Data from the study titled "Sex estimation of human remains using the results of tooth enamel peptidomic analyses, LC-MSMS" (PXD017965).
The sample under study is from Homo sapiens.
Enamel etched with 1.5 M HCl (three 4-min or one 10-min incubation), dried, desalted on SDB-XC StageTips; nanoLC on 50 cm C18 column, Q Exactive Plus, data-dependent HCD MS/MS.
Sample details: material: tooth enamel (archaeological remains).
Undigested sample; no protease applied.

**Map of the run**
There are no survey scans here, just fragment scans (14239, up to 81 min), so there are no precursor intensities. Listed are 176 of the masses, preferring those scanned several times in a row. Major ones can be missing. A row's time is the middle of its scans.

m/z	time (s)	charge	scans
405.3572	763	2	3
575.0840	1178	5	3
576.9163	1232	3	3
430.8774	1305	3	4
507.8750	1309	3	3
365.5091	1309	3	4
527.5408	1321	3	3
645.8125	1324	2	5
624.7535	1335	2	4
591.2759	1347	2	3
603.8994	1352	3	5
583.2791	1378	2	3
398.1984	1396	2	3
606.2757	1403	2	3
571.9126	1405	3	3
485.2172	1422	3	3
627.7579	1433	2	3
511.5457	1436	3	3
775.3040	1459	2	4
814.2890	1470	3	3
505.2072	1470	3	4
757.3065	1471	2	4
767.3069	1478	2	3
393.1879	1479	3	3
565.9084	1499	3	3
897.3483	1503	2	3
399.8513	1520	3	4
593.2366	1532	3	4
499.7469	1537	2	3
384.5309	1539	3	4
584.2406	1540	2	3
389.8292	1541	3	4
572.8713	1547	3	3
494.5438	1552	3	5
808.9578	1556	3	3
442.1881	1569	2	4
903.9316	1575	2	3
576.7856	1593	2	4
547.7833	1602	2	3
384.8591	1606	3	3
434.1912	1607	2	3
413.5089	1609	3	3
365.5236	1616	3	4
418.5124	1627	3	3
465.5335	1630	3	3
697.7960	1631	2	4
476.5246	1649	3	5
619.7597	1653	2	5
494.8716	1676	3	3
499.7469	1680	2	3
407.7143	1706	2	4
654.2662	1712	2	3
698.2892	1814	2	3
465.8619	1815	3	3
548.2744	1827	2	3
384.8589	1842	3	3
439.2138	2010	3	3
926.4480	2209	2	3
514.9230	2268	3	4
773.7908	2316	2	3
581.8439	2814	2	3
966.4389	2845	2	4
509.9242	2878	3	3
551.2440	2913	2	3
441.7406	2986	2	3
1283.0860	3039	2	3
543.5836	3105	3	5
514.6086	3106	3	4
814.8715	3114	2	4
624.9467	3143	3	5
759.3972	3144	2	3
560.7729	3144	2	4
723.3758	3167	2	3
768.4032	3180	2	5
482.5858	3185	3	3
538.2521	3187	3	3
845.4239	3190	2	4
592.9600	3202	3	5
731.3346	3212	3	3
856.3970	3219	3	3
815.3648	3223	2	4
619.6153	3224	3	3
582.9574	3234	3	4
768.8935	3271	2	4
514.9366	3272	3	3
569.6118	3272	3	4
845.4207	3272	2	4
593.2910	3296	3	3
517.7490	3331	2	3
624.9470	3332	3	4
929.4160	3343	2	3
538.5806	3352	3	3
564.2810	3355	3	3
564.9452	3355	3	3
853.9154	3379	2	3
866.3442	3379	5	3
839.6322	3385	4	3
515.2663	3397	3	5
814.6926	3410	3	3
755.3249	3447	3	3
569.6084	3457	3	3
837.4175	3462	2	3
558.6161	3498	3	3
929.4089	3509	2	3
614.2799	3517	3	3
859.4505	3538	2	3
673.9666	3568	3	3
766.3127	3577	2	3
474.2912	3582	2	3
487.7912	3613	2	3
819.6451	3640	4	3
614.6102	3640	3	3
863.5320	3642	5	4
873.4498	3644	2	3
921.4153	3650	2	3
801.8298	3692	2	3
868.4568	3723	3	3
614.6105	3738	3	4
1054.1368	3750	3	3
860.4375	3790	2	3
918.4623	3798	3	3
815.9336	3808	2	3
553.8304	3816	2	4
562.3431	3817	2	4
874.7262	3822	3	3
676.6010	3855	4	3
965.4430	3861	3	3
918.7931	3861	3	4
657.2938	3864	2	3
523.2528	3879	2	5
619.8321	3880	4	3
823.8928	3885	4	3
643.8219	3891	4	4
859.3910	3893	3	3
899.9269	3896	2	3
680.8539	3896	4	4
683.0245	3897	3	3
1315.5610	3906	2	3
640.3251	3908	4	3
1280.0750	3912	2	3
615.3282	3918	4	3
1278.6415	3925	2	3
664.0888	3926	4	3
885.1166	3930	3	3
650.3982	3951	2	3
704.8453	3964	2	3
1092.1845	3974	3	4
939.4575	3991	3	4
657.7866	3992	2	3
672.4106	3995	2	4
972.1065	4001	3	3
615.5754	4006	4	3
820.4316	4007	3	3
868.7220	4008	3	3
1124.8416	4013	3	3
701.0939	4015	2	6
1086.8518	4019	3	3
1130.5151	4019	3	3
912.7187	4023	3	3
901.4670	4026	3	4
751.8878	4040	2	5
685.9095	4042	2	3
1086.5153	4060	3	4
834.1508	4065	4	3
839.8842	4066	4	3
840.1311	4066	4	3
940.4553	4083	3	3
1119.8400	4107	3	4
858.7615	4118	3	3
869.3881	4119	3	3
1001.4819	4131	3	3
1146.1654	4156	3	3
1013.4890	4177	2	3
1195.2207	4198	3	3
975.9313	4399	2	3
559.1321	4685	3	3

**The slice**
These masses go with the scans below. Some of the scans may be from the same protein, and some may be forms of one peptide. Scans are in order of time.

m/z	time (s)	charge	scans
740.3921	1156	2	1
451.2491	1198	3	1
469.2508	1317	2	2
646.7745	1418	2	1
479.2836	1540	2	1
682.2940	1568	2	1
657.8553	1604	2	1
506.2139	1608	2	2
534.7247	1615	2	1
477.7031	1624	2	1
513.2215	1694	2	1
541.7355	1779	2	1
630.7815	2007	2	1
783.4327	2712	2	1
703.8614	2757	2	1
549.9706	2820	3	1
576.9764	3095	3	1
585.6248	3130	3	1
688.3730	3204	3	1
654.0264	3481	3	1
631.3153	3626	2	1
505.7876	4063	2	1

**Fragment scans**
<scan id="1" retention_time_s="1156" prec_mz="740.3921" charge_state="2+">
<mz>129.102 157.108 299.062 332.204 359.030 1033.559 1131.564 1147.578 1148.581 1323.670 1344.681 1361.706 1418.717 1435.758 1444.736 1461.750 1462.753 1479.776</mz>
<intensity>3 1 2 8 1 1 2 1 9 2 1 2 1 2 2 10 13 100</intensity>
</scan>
Putative peptide: RGPAGPSGPAGKDGRT-[Amidated] (prob. 0.90)
Identified fragments:
- 332.204: y(3)
- 1323.670: y(15)
- 1033.559: b(12)
- 1148.581: b(13)
- 1361.706: b(15)
- 1131.564: b(13)-NH3
- 1344.681: b(15)-NH3
- 1479.776: precursor

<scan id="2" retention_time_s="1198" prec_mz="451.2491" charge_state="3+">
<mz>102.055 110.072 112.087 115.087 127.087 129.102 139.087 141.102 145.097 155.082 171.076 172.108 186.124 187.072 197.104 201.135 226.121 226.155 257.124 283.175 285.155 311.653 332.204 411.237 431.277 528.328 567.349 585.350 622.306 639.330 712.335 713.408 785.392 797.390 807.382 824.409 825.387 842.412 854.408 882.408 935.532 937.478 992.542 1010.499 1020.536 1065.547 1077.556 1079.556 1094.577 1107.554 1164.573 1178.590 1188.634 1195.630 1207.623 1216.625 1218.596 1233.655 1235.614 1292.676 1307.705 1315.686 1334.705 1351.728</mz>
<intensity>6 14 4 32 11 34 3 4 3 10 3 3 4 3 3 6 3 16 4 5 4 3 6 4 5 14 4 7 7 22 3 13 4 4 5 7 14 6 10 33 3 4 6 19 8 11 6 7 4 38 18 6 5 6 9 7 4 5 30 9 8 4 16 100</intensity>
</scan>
Putative peptide: RGPRGDQGPVGRT-[Amidated] (prob. 0.99)
Identified fragments:
- 332.204: y(3)
- 431.277: y(4)
- 528.328: y(5)
- 585.350: y(6)
- 713.408: y(7)
- 1195.630: y(12)
- 639.330: b(6)
- 824.409: b(8)
- 1020.536: b(10)
- 1077.556: b(11)
- 1233.655: b(12)
- 1178.590: y(12)-NH3
- 197.104: b(2)-NH3
- 622.306: b(6)-NH3
- 311.653: b(6)-NH3(2+)
- 807.382: b(8)-NH3
- 1216.625: b(12)-NH3
- 992.542: a(10)
- 1351.728: precursor
- 112.087: R-NH3 immonium

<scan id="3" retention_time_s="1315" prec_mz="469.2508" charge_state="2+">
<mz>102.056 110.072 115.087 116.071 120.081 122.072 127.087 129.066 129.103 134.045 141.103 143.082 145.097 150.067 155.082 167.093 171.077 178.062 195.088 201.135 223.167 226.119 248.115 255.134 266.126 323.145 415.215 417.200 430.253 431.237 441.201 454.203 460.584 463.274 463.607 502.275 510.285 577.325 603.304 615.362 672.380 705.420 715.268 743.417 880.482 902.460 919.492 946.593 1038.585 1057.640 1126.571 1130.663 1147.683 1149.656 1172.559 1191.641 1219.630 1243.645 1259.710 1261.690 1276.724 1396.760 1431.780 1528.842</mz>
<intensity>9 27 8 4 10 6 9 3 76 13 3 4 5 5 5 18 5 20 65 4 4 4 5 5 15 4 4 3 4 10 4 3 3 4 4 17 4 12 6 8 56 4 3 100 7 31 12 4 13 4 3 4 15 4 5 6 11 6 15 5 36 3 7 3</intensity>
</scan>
Putative peptide: GHAGLAGARGA (prob. 0.99)
Identified fragments:
- 431.237: y(5)
- 502.275: y(6)
- 615.362: y(7)
- 672.380: y(8)
- 743.417: y(9)
- 880.482: y(10)
- 195.088: b(2)
- 266.126: b(3)
- 323.145: b(4)
- 129.066: y(2)-H2O
- 248.115: b(3)-H2O
- 167.093: a(2)
- 110.072: H immonium

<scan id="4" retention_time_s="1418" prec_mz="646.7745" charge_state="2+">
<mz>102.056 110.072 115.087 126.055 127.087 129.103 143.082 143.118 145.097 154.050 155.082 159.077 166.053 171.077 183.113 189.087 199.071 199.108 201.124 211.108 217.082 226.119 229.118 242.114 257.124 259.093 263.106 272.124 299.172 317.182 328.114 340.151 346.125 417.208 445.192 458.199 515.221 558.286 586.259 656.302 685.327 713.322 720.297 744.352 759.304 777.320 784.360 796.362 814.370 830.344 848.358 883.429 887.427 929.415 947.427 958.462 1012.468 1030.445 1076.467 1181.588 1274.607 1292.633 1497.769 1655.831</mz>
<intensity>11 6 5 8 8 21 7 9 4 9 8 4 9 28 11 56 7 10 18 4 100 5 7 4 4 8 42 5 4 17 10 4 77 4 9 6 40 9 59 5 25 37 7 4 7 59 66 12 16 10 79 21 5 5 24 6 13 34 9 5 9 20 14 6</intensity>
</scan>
Putative peptide: SEEVAGGREDPM[Oxidation] (prob. 0.99)
Identified fragments:
- 166.053: y(1)
- 263.106: y(2)
- 720.297: y(6)
- 777.320: y(7)
- 848.358: y(8)
- 947.427: y(9)
- 1076.467: y(10)
- 217.082: b(2)
- 346.125: b(3)
- 445.192: b(4)
- 1030.445: b(10)
- 199.108: y(2)-CH4SO
- 656.302: y(6)-CH4SO
- 713.322: y(7)-CH4SO
- 759.304: y(7)-H2O
- 784.360: y(8)-CH4SO
- 830.344: y(8)-H2O
- 883.429: y(9)-CH4SO
- 929.415: y(9)-H2O
- 1012.468: y(10)-CH4SO
- 199.071: b(2)-H2O
- 328.114: b(3)-H2O
- 189.087: a(2)
- 201.124: internal EV-CO
- 211.108: internal EV-H2O
- 229.118: internal EV
- 259.093: internal EE
- 458.199: internal GRED
- 102.056: E immonium

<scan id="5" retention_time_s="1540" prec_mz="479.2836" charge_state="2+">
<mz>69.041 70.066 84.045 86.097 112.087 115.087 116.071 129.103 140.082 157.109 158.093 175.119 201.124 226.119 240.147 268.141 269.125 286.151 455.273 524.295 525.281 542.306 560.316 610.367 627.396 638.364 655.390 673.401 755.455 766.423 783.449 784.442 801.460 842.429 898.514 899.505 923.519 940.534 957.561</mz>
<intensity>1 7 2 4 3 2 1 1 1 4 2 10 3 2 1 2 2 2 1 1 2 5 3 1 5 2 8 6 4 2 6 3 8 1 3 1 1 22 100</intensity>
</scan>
Putative peptide: RQLGSLQR (prob. 0.99)
Identified fragments:
- 175.119: y(1)
- 560.316: y(5)
- 673.401: y(6)
- 801.460: y(7)
- 455.273: b(4)
- 542.306: b(5)
- 655.390: b(6)
- 783.449: b(7)
- 157.109: y(1)-H2O
- 158.093: y(1)-NH3
- 286.151: y(2)-NH3
- 268.141: b(2)-NH3
- 524.295: b(5)-H2O
- 525.281: b(5)-NH3
- 638.364: b(6)-NH3
- 766.423: b(7)-NH3
- 627.396: a(6)
- 755.455: a(7)
- 957.561: precursor
- 84.045: Q-NH3 immonium
- 86.097: L/I immonium
- 112.087: R-NH3 immonium

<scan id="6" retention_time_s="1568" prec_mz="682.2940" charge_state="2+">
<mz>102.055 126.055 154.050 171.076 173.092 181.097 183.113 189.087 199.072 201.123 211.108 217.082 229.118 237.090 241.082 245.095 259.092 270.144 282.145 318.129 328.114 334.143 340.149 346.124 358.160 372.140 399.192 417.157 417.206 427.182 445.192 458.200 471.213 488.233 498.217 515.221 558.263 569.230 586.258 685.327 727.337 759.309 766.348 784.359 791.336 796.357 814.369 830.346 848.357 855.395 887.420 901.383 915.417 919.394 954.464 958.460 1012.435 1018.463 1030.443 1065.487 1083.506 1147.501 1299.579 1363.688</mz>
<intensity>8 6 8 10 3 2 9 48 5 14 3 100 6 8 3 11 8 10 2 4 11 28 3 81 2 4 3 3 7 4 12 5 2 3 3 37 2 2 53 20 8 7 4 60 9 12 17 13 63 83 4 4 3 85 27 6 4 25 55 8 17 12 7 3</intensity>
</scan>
Against scan 4, this peptide measures about 71.04 Da heavier. Recurring here: scan 4's b(2), b(3), b(4) and b(10). Shifted by that mass: scan 4's y(1) to 237.090 (y(2) here), y(2) to 334.143 (y(3) here), y(6) to 791.336 (y(7) here), y(7) to 848.357 (y(8) here), y(8) to 919.394 (y(9) here).
Putative peptide: SEEVAGGREDPM[Oxidation]A (prob. 0.99)
Identified fragments:
- 237.090: y(2)
- 334.143: y(3)
- 791.336: y(7)
- 848.357: y(8)
- 919.394: y(9)
- 1018.463: y(10)
- 1147.501: y(11)
- 217.082: b(2)
- 346.124: b(3)
- 445.192: b(4)
- 915.417: b(9)
- 1030.443: b(10)
- 173.092: y(2)-CH4SO
- 270.144: y(3)-CH4SO
- 727.337: y(7)-CH4SO
- 784.359: y(8)-CH4SO
- 830.346: y(8)-H2O
- 855.395: y(9)-CH4SO
- 901.383: y(9)-H2O
- 954.464: y(10)-CH4SO
- 1083.506: y(11)-CH4SO
- 199.072: b(2)-H2O
- 328.114: b(3)-H2O
- 427.182: b(4)-H2O
- 498.217: b(5)-H2O
- 1012.435: b(10)-H2O
- 189.087: a(2)
- 318.129: a(3)
- 887.420: a(9)
- 201.123: internal EV-CO
- 211.108: internal EV-H2O
- 229.118: internal EV
- 241.082: internal EE-H2O
- 245.095: internal PM[Oxidation]
- 259.092: internal EE
- 340.149: internal EEV-H2O
- 358.160: internal EEV
- 458.200: internal GRED
- 102.055: E immonium

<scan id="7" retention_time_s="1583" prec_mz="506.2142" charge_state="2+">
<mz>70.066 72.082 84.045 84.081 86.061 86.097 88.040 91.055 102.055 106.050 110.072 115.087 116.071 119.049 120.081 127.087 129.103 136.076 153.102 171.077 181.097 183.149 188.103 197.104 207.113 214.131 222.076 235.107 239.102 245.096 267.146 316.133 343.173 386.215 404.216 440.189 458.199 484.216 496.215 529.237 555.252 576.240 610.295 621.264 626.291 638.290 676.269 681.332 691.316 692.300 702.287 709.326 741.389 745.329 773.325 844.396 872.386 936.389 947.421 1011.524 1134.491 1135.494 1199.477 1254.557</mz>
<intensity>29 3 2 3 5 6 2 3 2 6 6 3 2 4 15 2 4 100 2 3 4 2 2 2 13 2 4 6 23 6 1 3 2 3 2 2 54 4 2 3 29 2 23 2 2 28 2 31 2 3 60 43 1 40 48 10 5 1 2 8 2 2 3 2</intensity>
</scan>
Putative peptide: GREDPM[Oxidation]AYG (prob. 0.99)
Identified fragments:
- 239.102: y(2)
- 214.131: b(2)
- 343.173: b(3)
- 458.199: b(4)
- 555.252: b(5)
- 702.287: b(6)
- 773.325: b(7)
- 936.389: b(8)
- 197.104: b(2)-NH3
- 440.189: b(4)-H2O
- 638.290: b(6)-CH4SO
- 709.326: b(7)-CH4SO
- 872.386: b(8)-CH4SO
- 745.329: a(7)
- 207.113: internal AY-CO
- 235.107: internal AY
- 245.096: internal PM[Oxidation]
- 316.133: internal PM[Oxidation]A
- 70.066: P immonium
- 84.045: E-H2O immonium
- 88.040: D immonium
- 102.055: E immonium
- 136.076: Y immonium

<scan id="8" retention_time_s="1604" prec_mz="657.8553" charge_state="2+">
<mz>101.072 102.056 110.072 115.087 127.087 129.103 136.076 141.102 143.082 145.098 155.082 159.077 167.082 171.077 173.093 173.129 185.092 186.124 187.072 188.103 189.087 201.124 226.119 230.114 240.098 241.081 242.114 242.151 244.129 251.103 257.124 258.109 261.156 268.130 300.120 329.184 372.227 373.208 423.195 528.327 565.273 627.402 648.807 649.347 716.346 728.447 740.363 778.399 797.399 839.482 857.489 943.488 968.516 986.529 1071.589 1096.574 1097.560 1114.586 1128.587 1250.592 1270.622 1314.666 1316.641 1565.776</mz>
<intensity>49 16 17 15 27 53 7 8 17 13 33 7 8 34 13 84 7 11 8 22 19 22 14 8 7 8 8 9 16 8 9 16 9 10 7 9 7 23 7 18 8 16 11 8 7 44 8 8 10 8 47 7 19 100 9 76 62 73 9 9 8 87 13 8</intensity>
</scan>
Putative peptide: SLQEETVRKGPA (prob. 0.99)
Identified fragments:
- 244.129: y(3)
- 372.227: y(4)
- 528.327: y(5)
- 627.402: y(6)
- 728.447: y(7)
- 857.489: y(8)
- 986.529: y(9)
- 1114.586: y(10)
- 201.124: b(2)
- 329.184: b(3)
- 943.488: b(8)
- 1071.589: b(9)
- 1128.587: b(10)
- 226.119: y(3)-H2O
- 839.482: y(8)-H2O
- 968.516: y(9)-H2O
- 1096.574: y(10)-H2O
- 1097.560: y(10)-NH3
- 173.129: a(2)
- 649.347: precursor-NH3(2+)
- 127.087: internal GP-CO
- 155.082: internal GP
- 186.124: internal KG
- 230.114: internal QE-CO
- 240.098: internal QE-H2O
- 242.151: internal LQ
- 258.109: internal QE
- 101.072: Q immonium
- 102.056: E immonium

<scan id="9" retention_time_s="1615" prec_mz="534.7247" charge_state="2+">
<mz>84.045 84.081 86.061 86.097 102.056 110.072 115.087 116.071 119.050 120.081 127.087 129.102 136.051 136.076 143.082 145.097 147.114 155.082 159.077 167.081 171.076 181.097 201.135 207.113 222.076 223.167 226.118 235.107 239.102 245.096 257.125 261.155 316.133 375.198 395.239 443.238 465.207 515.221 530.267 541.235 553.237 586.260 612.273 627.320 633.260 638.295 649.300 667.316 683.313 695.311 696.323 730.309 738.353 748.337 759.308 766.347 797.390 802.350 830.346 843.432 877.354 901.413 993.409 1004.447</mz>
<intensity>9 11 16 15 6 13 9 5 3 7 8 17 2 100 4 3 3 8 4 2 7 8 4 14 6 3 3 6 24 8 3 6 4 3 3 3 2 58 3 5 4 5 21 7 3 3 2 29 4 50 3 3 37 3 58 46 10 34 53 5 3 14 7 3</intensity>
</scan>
Against scan 7, this peptide measures about 57.02 Da heavier. Shared peaks include that scan's y(2). Moved by the same mass: that scan's b(4) to 515.221 (b(5) here), b(5) to 612.273 (b(6) here), b(6) to 759.308 (b(7) here), b(7) to 830.346 (b(8) here), b(8) to 993.409 (b(9) here).
Putative peptide: GGREDPM[Oxidation]AYG (prob. 0.99)
Identified fragments:
- 239.102: y(2)
- 515.221: b(5)
- 612.273: b(6)
- 759.308: b(7)
- 830.346: b(8)
- 993.409: b(9)
- 695.311: b(7)-CH4SO
- 766.347: b(8)-CH4SO
- 802.350: a(8)
- 316.133: internal PM[Oxidation]A
- 84.045: E-H2O immonium
- 102.056: E immonium
- 136.076: Y immonium

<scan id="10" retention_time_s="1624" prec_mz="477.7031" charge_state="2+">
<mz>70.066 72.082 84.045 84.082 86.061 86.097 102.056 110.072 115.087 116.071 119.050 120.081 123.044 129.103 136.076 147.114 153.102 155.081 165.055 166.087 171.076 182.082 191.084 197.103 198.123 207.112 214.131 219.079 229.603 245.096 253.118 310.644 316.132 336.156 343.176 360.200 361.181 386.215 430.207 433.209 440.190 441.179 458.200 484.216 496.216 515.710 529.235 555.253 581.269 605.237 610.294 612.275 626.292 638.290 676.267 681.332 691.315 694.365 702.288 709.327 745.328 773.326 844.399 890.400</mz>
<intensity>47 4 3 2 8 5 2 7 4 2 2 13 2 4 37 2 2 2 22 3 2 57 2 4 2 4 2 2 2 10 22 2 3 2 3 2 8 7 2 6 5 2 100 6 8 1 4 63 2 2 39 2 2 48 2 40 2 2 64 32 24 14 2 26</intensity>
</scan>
Against scan 7, the neutral mass is about 57.02 Da lighter. Shared peaks include that scan's b(2), b(3), b(4), b(5), b(6) and b(7). Moved by the same mass: scan 7's y(2) to 182.082 (y(1) here).
Putative peptide: GREDPM[Oxidation]AY (prob. 0.99)
Identified fragments:
- 182.082: y(1)
- 253.118: y(2)
- 214.131: b(2)
- 343.176: b(3)
- 458.200: b(4)
- 229.603: b(4)(2+)
- 555.253: b(5)
- 702.288: b(6)
- 773.326: b(7)
- 336.156: y(3)-CH4SO
- 433.209: y(4)-CH4SO
- 197.103: b(2)-NH3
- 440.190: b(4)-H2O
- 638.290: b(6)-CH4SO
- 709.327: b(7)-CH4SO
- 430.207: a(4)
- 745.328: a(7)
- 191.084: internal M[Oxidation]A-CO
- 219.079: internal M[Oxidation]A
- 245.096: internal PM[Oxidation]
- 316.132: internal PM[Oxidation]A
- 70.066: P immonium
- 84.045: E-H2O immonium
- 102.056: E immonium
- 136.076: Y immonium

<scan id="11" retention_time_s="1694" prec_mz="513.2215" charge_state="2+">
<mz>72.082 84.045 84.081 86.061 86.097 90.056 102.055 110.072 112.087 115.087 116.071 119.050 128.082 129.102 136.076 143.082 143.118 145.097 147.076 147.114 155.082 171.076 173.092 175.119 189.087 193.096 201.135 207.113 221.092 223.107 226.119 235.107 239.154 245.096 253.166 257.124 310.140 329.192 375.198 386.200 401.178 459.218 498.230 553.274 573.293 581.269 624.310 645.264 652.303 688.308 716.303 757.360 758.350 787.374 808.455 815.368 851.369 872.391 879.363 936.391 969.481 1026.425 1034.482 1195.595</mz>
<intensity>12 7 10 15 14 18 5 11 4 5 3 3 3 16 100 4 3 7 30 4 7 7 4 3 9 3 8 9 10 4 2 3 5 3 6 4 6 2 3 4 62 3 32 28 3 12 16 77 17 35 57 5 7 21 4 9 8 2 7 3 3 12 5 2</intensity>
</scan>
Putative peptide: REDPM[Oxidation]AYGA (prob. 0.99)
Identified fragments:
- 90.056: y(1)
- 147.076: y(2)
- 310.140: y(3)
- 401.178: b(3)
- 498.230: b(4)
- 645.264: b(5)
- 716.303: b(6)
- 879.363: b(7)
- 936.391: b(8)
- 581.269: b(5)-CH4SO
- 652.303: b(6)-CH4SO
- 815.368: b(7)-CH4SO
- 872.391: b(8)-CH4SO
- 688.308: a(6)
- 851.369: a(7)
- 193.096: internal YG-CO
- 207.113: internal AY-CO
- 221.092: internal YG
- 235.107: internal AY
- 245.096: internal PM[Oxidation]
- 84.045: E-H2O immonium
- 102.055: E immonium
- 112.087: R-NH3 immonium
- 136.076: Y immonium

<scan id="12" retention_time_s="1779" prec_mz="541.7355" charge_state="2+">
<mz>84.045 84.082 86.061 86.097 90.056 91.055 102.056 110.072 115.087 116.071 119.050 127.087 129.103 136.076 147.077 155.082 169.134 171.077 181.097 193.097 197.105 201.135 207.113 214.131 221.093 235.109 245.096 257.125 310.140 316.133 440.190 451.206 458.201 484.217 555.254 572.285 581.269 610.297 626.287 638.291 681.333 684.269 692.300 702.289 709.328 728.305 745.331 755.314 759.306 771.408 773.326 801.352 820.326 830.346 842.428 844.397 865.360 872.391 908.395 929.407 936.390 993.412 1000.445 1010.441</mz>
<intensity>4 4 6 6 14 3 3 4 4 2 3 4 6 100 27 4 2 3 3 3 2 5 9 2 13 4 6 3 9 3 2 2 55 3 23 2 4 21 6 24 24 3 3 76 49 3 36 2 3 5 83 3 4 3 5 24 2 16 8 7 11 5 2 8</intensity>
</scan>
Against scan 11, this peptide measures about 57.03 Da heavier. Shared peaks include that scan's y(1), y(2) and y(3). Moved by the same mass: that scan's b(3) to 458.201 (b(4) here), b(4) to 555.254 (b(5) here), b(5) to 702.289 (b(6) here), b(6) to 773.326 (b(7) here), b(7) to 936.390 (b(8) here).
Putative peptide: GREDPM[Oxidation]AYGA (prob. 0.99)
Identified fragments:
- 90.056: y(1)
- 147.077: y(2)
- 310.140: y(3)
- 214.131: b(2)
- 458.201: b(4)
- 555.254: b(5)
- 702.289: b(6)
- 773.326: b(7)
- 936.390: b(8)
- 993.412: b(9)
- 197.105: b(2)-NH3
- 440.190: b(4)-H2O
- 638.291: b(6)-CH4SO
- 709.328: b(7)-CH4SO
- 755.314: b(7)-H2O
- 872.391: b(8)-CH4SO
- 929.407: b(9)-CH4SO
- 745.331: a(7)
- 908.395: a(8)
- 193.097: internal YG-CO
- 207.113: internal AY-CO
- 221.093: internal YG
- 235.109: internal AY
- 245.096: internal PM[Oxidation]
- 316.133: internal PM[Oxidation]A
- 84.045: E-H2O immonium
- 102.056: E immonium
- 136.076: Y immonium

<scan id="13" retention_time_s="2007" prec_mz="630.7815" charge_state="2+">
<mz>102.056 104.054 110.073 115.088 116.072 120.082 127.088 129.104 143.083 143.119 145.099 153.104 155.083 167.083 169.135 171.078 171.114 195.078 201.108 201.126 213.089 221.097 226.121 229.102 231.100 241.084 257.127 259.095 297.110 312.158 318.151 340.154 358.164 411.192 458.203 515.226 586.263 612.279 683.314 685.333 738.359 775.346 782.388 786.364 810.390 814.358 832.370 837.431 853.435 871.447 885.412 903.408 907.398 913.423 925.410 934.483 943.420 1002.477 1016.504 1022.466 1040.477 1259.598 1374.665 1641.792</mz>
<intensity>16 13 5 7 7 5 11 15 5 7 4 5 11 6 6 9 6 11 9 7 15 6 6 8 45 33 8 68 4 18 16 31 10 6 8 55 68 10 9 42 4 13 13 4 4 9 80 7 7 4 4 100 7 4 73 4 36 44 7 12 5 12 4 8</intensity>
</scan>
Putative peptide: EEVAGGREDPMA (prob. 0.99)
Identified fragments:
- 221.097: y(2)
- 318.151: y(3)
- 775.346: y(7)
- 832.370: y(8)
- 903.408: y(9)
- 1002.477: y(10)
- 259.095: b(2)
- 358.164: b(3)
- 943.420: b(9)
- 1040.477: b(10)
- 586.263: b(11)(2+)
- 814.358: y(8)-H2O
- 241.084: b(2)-H2O
- 340.154: b(3)-H2O
- 411.192: b(4)-H2O
- 810.390: b(8)-H2O
- 925.410: b(9)-H2O
- 1022.466: b(10)-H2O
- 102.056: a(1)
- 231.100: a(2)
- 143.119: internal VA-CO
- 171.114: internal VA
- 201.108: internal PM-CO
- 213.089: internal DP
- 229.102: internal PM
- 458.203: internal GRED
- 104.054: M immonium

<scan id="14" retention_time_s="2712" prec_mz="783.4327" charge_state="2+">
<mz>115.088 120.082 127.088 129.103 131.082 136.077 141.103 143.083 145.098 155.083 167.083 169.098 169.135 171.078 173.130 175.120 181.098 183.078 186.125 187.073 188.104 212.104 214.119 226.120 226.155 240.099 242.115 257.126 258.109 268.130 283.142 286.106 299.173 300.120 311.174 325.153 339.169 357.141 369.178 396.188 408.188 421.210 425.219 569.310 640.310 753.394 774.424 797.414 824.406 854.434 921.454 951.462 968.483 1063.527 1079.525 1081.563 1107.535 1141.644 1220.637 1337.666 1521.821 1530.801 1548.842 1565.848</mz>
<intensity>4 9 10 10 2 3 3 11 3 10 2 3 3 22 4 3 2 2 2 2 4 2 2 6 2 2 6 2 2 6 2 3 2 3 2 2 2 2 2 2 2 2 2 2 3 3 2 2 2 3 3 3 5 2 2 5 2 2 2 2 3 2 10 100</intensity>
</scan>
Putative peptide: SLQRLNTLSQYSR (prob. 0.90)
Identified fragments:
- 175.120: y(1)
- 425.219: y(3)
- 640.310: y(5)
- 753.394: y(6)
- 854.434: y(7)
- 968.483: y(8)
- 1081.563: y(9)
- 1141.644: b(10)
- 408.188: y(3)-NH3
- 951.462: y(8)-NH3
- 1220.637: y(10)-NH3
- 311.174: b(3)-H2O
- 173.130: a(2)
- 774.424: precursor-H2O(2+)
- 1565.848: precursor
- 136.077: Y immonium

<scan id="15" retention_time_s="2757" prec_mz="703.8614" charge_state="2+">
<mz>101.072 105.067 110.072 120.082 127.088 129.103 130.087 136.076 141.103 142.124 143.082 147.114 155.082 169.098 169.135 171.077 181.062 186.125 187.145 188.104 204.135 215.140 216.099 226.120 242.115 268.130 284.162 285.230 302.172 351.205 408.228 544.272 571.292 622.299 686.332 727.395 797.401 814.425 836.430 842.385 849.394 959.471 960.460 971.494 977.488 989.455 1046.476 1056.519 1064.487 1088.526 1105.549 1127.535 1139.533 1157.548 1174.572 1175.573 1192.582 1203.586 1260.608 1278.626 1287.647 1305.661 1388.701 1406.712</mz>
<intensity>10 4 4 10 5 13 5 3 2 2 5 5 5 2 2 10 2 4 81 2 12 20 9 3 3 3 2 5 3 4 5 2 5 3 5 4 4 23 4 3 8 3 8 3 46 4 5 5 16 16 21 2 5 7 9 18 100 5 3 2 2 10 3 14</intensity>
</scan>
Putative peptide: TLSQYSRYGFGK (prob. 0.99)
Identified fragments:
- 147.114: y(1)
- 204.135: y(2)
- 351.205: y(3)
- 408.228: y(4)
- 571.292: y(5)
- 727.395: y(6)
- 814.425: y(7)
- 977.488: y(8)
- 1105.549: y(9)
- 1192.582: y(10)
- 1305.661: y(11)
- 215.140: b(2)
- 302.172: b(3)
- 836.430: b(7)
- 1056.519: b(9)
- 1203.586: b(10)
- 1260.608: b(11)
- 129.103: y(1)-H2O
- 130.087: y(1)-NH3
- 186.125: y(2)-H2O
- 797.401: y(7)-NH3
- 959.471: y(8)-H2O
- 960.460: y(8)-NH3
- 1088.526: y(9)-NH3
- 544.272: y(9)-H2O(2+)
- 1174.572: y(10)-H2O
- 1287.647: y(11)-H2O
- 284.162: b(3)-H2O
- 622.299: b(11)-NH3(2+)
- 187.145: a(2)
- 1406.712: precursor
- 188.104: internal SQ-CO
- 216.099: internal SQ
- 101.072: Q immonium
- 120.082: F immonium
- 136.076: Y immonium

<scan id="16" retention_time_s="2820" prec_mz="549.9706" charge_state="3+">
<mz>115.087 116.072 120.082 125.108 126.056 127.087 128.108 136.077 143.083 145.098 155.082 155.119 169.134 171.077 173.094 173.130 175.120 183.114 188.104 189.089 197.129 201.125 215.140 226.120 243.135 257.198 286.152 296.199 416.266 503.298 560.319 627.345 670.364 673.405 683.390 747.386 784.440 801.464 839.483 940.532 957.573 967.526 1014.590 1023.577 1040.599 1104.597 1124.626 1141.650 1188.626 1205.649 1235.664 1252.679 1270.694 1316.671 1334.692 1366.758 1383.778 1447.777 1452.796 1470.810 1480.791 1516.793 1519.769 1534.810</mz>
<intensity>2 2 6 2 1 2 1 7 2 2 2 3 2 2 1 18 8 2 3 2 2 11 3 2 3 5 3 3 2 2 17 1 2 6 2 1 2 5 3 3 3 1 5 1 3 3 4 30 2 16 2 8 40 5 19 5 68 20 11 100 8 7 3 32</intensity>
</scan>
Against scan 5, the neutral mass is about 690.34 Da heavier. The peaks in common include that scan's y(1), y(5), y(6) and y(7).
Putative peptide: LSLETM[Oxidation]RQLGSLQR (prob. 0.90)
Identified fragments:
- 175.120: y(1)
- 416.266: y(3)
- 503.298: y(4)
- 560.319: y(5)
- 673.405: y(6)
- 801.464: y(7)
- 957.573: y(8)
- 1104.597: y(9)
- 1205.649: y(10)
- 1334.692: y(11)
- 1447.777: y(12)
- 1534.810: y(13)
- 201.125: b(2)
- 286.152: y(2)-NH3
- 784.440: y(7)-NH3
- 940.532: y(8)-NH3
- 1040.599: y(9)-CH4SO
- 1141.650: y(10)-CH4SO
- 1188.626: y(10)-NH3
- 1270.694: y(11)-CH4SO
- 1316.671: y(11)-H2O
- 1383.778: y(12)-CH4SO
- 1470.810: y(13)-CH4SO
- 1516.793: y(13)-H2O
- 183.114: b(2)-H2O
- 296.199: b(3)-H2O
- 173.130: a(2)

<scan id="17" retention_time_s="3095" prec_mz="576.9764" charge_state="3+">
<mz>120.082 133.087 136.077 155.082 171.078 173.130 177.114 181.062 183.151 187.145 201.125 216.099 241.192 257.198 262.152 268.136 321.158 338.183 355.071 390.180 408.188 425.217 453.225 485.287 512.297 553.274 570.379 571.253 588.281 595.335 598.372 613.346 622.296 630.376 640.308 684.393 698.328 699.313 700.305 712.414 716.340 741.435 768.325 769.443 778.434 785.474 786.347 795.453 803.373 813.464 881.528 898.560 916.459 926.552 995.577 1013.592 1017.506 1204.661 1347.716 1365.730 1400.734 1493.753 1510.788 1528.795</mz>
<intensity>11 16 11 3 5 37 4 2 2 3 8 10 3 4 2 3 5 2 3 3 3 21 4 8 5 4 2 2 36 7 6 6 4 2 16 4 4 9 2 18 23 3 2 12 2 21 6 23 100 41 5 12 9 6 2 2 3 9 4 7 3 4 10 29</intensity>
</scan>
Against scan 14, this peptide measures about 163.06 Da heavier. Shifted by that mass: that scan's y(1) to 338.183 (y(2) here), y(3) to 588.281 (y(4) here), y(5) to 803.373 (y(6) here), y(6) to 916.459 (y(7) here), y(7) to 1017.506 (y(8) here).
Putative peptide: SLQRLNTLSQYSRY (prob. 0.99)
Identified fragments:
- 338.183: y(2)
- 425.217: y(3)
- 588.281: y(4)
- 716.340: y(5)
- 803.373: y(6)
- 916.459: y(7)
- 1017.506: y(8)
- 1400.734: y(11)
- 1528.795: y(12)
- 201.125: b(2)
- 485.287: b(4)
- 598.372: b(5)
- 712.414: b(6)
- 813.464: b(7)
- 926.552: b(8)
- 321.158: y(2)-NH3
- 408.188: y(3)-NH3
- 571.253: y(4)-NH3
- 698.328: y(5)-H2O
- 699.313: y(5)-NH3
- 786.347: y(6)-NH3
- 1510.788: y(12)-H2O
- 795.453: b(7)-H2O
- 995.577: b(9)-H2O
- 173.130: a(2)
- 570.379: a(5)
- 216.099: internal NT
- 512.297: internal QRLN
- 136.077: Y immonium

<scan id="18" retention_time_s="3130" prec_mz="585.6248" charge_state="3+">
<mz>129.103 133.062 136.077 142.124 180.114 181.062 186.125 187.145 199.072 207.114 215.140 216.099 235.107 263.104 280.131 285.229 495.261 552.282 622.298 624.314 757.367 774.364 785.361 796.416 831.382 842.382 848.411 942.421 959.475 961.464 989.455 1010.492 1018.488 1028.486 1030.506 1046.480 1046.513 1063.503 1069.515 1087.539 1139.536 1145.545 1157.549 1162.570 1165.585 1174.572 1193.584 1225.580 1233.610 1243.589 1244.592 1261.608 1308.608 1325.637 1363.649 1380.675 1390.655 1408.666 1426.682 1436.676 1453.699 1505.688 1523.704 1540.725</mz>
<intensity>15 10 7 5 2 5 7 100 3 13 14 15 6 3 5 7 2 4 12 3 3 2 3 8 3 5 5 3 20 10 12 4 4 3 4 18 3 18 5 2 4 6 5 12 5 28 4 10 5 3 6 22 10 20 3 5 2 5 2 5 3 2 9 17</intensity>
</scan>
Against scan 15, this peptide measures about 348.14 Da heavier. Shared peaks include scan 15's b(2). Shifted by that mass: scan 15's y(1) to 495.261 (y(4) here), y(2) to 552.282 (y(5) here), y(7) to 1162.570 (y(10) here), y(8) to 1325.637 (y(11) here), y(9) to 1453.699 (y(12) here).
Putative peptide: TLSQYSRYGFGKSFN (prob. 0.99)
Identified fragments:
- 133.062: y(1)
- 280.131: y(2)
- 495.261: y(4)
- 552.282: y(5)
- 1162.570: y(10)
- 1325.637: y(11)
- 1453.699: y(12)
- 1540.725: y(13)
- 215.140: b(2)
- 263.104: y(2)-NH3
- 1145.545: y(10)-NH3
- 1308.608: y(11)-NH3
- 1436.676: y(12)-NH3
- 1523.704: y(13)-NH3
- 1243.589: b(11)-NH3
- 622.298: b(11)-NH3(2+)
- 187.145: a(2)
- 186.125: internal GK
- 207.114: internal SF-CO
- 216.099: internal SQ
- 235.107: internal SF
- 136.077: Y immonium

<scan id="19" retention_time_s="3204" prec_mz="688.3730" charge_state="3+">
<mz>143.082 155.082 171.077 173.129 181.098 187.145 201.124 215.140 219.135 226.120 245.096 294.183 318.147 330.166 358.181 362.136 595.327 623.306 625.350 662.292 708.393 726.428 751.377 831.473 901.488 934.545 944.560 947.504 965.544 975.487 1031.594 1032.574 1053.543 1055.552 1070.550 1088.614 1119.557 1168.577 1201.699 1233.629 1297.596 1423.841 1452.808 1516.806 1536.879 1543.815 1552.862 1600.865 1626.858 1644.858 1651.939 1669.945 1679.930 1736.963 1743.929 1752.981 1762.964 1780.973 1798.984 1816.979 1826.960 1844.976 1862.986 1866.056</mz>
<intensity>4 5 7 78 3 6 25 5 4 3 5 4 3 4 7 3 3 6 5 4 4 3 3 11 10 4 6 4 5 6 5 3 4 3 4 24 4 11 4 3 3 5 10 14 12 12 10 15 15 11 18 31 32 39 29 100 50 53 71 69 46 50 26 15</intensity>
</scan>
Putative peptide: SLETM[Oxidation]RQLGSLQRLNTLS (prob. 0.99)
Identified fragments:
- 219.135: y(2)
- 831.473: y(7)
- 944.560: y(8)
- 1031.594: y(9)
- 1088.614: y(10)
- 1201.699: y(11)
- 1862.986: y(16)
- 201.124: b(2)
- 330.166: b(3)
- 1119.557: b(10)
- 1516.806: b(13)
- 1743.929: b(15)
- 1844.976: b(16)
- 1669.945: y(15)-CH4SO
- 1798.984: y(16)-CH4SO
- 1055.552: b(10)-CH4SO
- 1452.808: b(13)-CH4SO
- 1679.930: b(15)-CH4SO
- 1780.973: b(16)-CH4SO
- 1826.960: b(16)-H2O
- 173.129: a(2)
- 1816.979: a(16)

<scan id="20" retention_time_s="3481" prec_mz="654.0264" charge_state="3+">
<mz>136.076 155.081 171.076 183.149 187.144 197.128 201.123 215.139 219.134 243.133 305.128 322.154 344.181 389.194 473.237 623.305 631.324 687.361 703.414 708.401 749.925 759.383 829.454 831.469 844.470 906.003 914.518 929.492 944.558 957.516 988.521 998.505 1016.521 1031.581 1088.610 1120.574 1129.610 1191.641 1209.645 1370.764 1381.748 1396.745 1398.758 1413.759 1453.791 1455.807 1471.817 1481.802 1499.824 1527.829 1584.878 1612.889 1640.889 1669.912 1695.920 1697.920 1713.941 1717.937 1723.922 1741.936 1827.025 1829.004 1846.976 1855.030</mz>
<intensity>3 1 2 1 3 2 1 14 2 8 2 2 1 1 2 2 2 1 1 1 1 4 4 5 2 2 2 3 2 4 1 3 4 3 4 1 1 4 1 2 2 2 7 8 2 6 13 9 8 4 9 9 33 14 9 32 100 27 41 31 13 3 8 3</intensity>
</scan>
Against scan 19, the neutral mass is about 103.04 Da lighter. Recurring here: that scan's y(2), y(7), y(8), y(9) and y(10). Moved by the same mass: scan 19's b(10) to 1016.521 (b(9) here), b(13) to 1413.759 (b(12) here), b(15) to 1640.889 (b(14) here), b(16) to 1741.936 (b(15) here).
Putative peptide: LETMRQLGSLQRLNTLS (prob. 0.99)
Identified fragments:
- 219.134: y(2)
- 703.414: y(6)
- 831.469: y(7)
- 944.558: y(8)
- 1031.581: y(9)
- 1088.610: y(10)
- 1717.937: y(15)
- 1846.976: y(16)
- 243.133: b(2)
- 344.181: b(3)
- 631.324: b(5)
- 759.383: b(6)
- 929.492: b(8)
- 1016.521: b(9)
- 1129.610: b(10)
- 1413.759: b(12)
- 1640.889: b(14)
- 1741.936: b(15)
- 1855.030: b(16)
- 201.123: y(2)-H2O
- 1829.004: y(16)-H2O
- 998.505: b(9)-H2O
- 1396.745: b(12)-NH3
- 1723.922: b(15)-H2O
- 215.139: a(2)
- 988.521: a(9)
- 1612.889: a(14)
- 1713.941: a(15)
- 1827.025: a(16)
- 389.194: internal TMR

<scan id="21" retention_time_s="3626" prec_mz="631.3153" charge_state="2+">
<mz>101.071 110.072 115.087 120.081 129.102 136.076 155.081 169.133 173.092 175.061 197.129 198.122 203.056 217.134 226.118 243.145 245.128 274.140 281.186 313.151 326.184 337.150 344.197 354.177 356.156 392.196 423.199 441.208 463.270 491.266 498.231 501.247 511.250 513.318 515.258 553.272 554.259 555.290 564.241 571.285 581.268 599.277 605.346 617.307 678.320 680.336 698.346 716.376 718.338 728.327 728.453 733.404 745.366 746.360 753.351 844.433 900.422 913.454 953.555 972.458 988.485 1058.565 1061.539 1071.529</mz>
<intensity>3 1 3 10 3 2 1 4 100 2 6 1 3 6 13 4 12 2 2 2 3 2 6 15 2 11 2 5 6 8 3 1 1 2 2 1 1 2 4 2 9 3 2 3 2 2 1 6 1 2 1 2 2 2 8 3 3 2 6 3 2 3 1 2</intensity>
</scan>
Putative peptide: VPFFPQQSGTPG (prob. 0.99)
Identified fragments:
- 173.092: y(2)
- 274.140: y(3)
- 197.129: b(2)
- 344.197: b(3)
- 491.266: b(4)
- 716.376: b(6)
- 844.433: b(7)
- 988.485: b(9)
- 155.081: y(2)-H2O
- 313.151: y(4)-H2O
- 753.351: y(8)-H2O
- 900.422: y(9)-H2O
- 326.184: b(3)-H2O
- 913.454: b(8)-H2O
- 1071.529: b(10)-H2O
- 169.133: a(2)
- 463.270: a(4)
- 198.122: internal PQ-CO
- 217.134: internal PF-CO
- 226.118: internal PQ
- 245.128: internal PF
- 354.177: internal PQQ
- 392.196: internal PFF
- 441.208: internal PQQS
- 498.231: internal PQQSG
- 501.247: internal FPQQ
- 599.277: internal PQQSGT
- 617.307: internal PFFPQ
- 745.366: internal PFFPQQ
- 101.071: Q immonium
- 120.081: F immonium

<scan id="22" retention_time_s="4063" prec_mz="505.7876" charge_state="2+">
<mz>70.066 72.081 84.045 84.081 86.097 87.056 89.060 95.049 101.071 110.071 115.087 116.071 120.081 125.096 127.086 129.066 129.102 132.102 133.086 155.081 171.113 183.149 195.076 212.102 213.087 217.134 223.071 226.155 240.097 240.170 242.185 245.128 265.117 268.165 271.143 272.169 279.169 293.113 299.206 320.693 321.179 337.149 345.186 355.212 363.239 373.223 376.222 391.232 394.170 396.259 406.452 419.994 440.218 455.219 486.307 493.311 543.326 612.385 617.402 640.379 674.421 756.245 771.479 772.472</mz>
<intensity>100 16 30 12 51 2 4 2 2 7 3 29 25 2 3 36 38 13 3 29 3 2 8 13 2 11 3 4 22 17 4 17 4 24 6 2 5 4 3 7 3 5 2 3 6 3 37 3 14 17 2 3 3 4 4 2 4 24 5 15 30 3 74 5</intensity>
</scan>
Putative peptide: [Gln->pyro-Glu]-QQPGLKPFL (prob. 0.99)
Identified fragments:
- 132.102: y(1)
- 279.169: y(2)
- 376.222: y(3)
- 617.402: y(5)
- 674.421: y(6)
- 771.479: y(7)
- 240.097: b(2)
- 337.149: b(3)
- 394.170: b(4)
- 486.307: y(4)-H2O
- 223.071: b(2)-NH3
- 84.045: a(1)
- 212.102: a(2)
- 127.086: internal PG-CO
- 155.081: internal PG
- 171.113: internal GL
- 217.134: internal PF-CO
- 226.155: internal KP
- 242.185: internal LK
- 245.128: internal PF
- 268.165: internal PGL
- 299.206: internal GLK
- 373.223: internal KPF
- 396.259: internal PGLK
- 493.311: internal PGLKP
- 640.379: internal PGLKPF
- 70.066: P immonium
- 84.081: K-NH3 immonium
- 86.097: L/I immonium
- 101.071: Q immonium
- 120.081: F immonium

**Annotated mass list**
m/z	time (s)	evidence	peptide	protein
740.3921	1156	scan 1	RGPAGPSGPAGKDGRT-[Amidated]	COL1A2
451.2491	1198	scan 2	RGPRGDQGPVGRT-[Amidated]	COL1A2
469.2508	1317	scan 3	GHAGLAGARGA	COL1A2
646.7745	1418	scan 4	SEEVAGGREDPM[Oxidation]	AMBN
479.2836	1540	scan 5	RQLGSLQR	AMBN
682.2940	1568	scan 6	SEEVAGGREDPM[Oxidation]A	AMBN
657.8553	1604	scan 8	SLQEETVRKGPA	COL1A2
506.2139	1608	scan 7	GREDPM[Oxidation]AYG	AMBN
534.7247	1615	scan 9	GGREDPM[Oxidation]AYG	AMBN
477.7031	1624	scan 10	GREDPM[Oxidation]AY	AMBN
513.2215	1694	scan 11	REDPM[Oxidation]AYGA	AMBN
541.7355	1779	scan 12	GREDPM[Oxidation]AYGA	AMBN
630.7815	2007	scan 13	EEVAGGREDPMA	AMBN
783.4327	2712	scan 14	SLQRLNTLSQYSR	AMBN
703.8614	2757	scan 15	TLSQYSRYGFGK	AMBN
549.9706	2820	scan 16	LSLETM[Oxidation]RQLGSLQR	AMBN
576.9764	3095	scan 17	SLQRLNTLSQYSRY	AMBN
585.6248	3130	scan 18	TLSQYSRYGFGKSFN	AMBN
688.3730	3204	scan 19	SLETM[Oxidation]RQLGSLQRLNTLS	AMBN
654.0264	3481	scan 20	LETMRQLGSLQRLNTLS	AMBN
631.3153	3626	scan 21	VPFFPQQSGTPG	AMBN
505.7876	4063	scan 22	[Gln->pyro-Glu]-QQPGLKPFL	AMBN

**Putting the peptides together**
- Scans 1, 2, 3 and 8: 4 peptides of Collagen alpha-2(I) chain (COL1A2, P08123). These scans cover residues 24-35, 511-521, 819-831 and 1053-1068 of its 1366 residues.
- Scans 4, 5, 6, 7, 9, 10, 11, 12, 13, 14, 15, 16, 17, 18, 19, 20, 21 and 22: 18 peptides of Ameloblastin (AMBN, Q9NP70). These scans cover residues 27-38, 42-72, 119-127 and 262-277 of its 447 residues.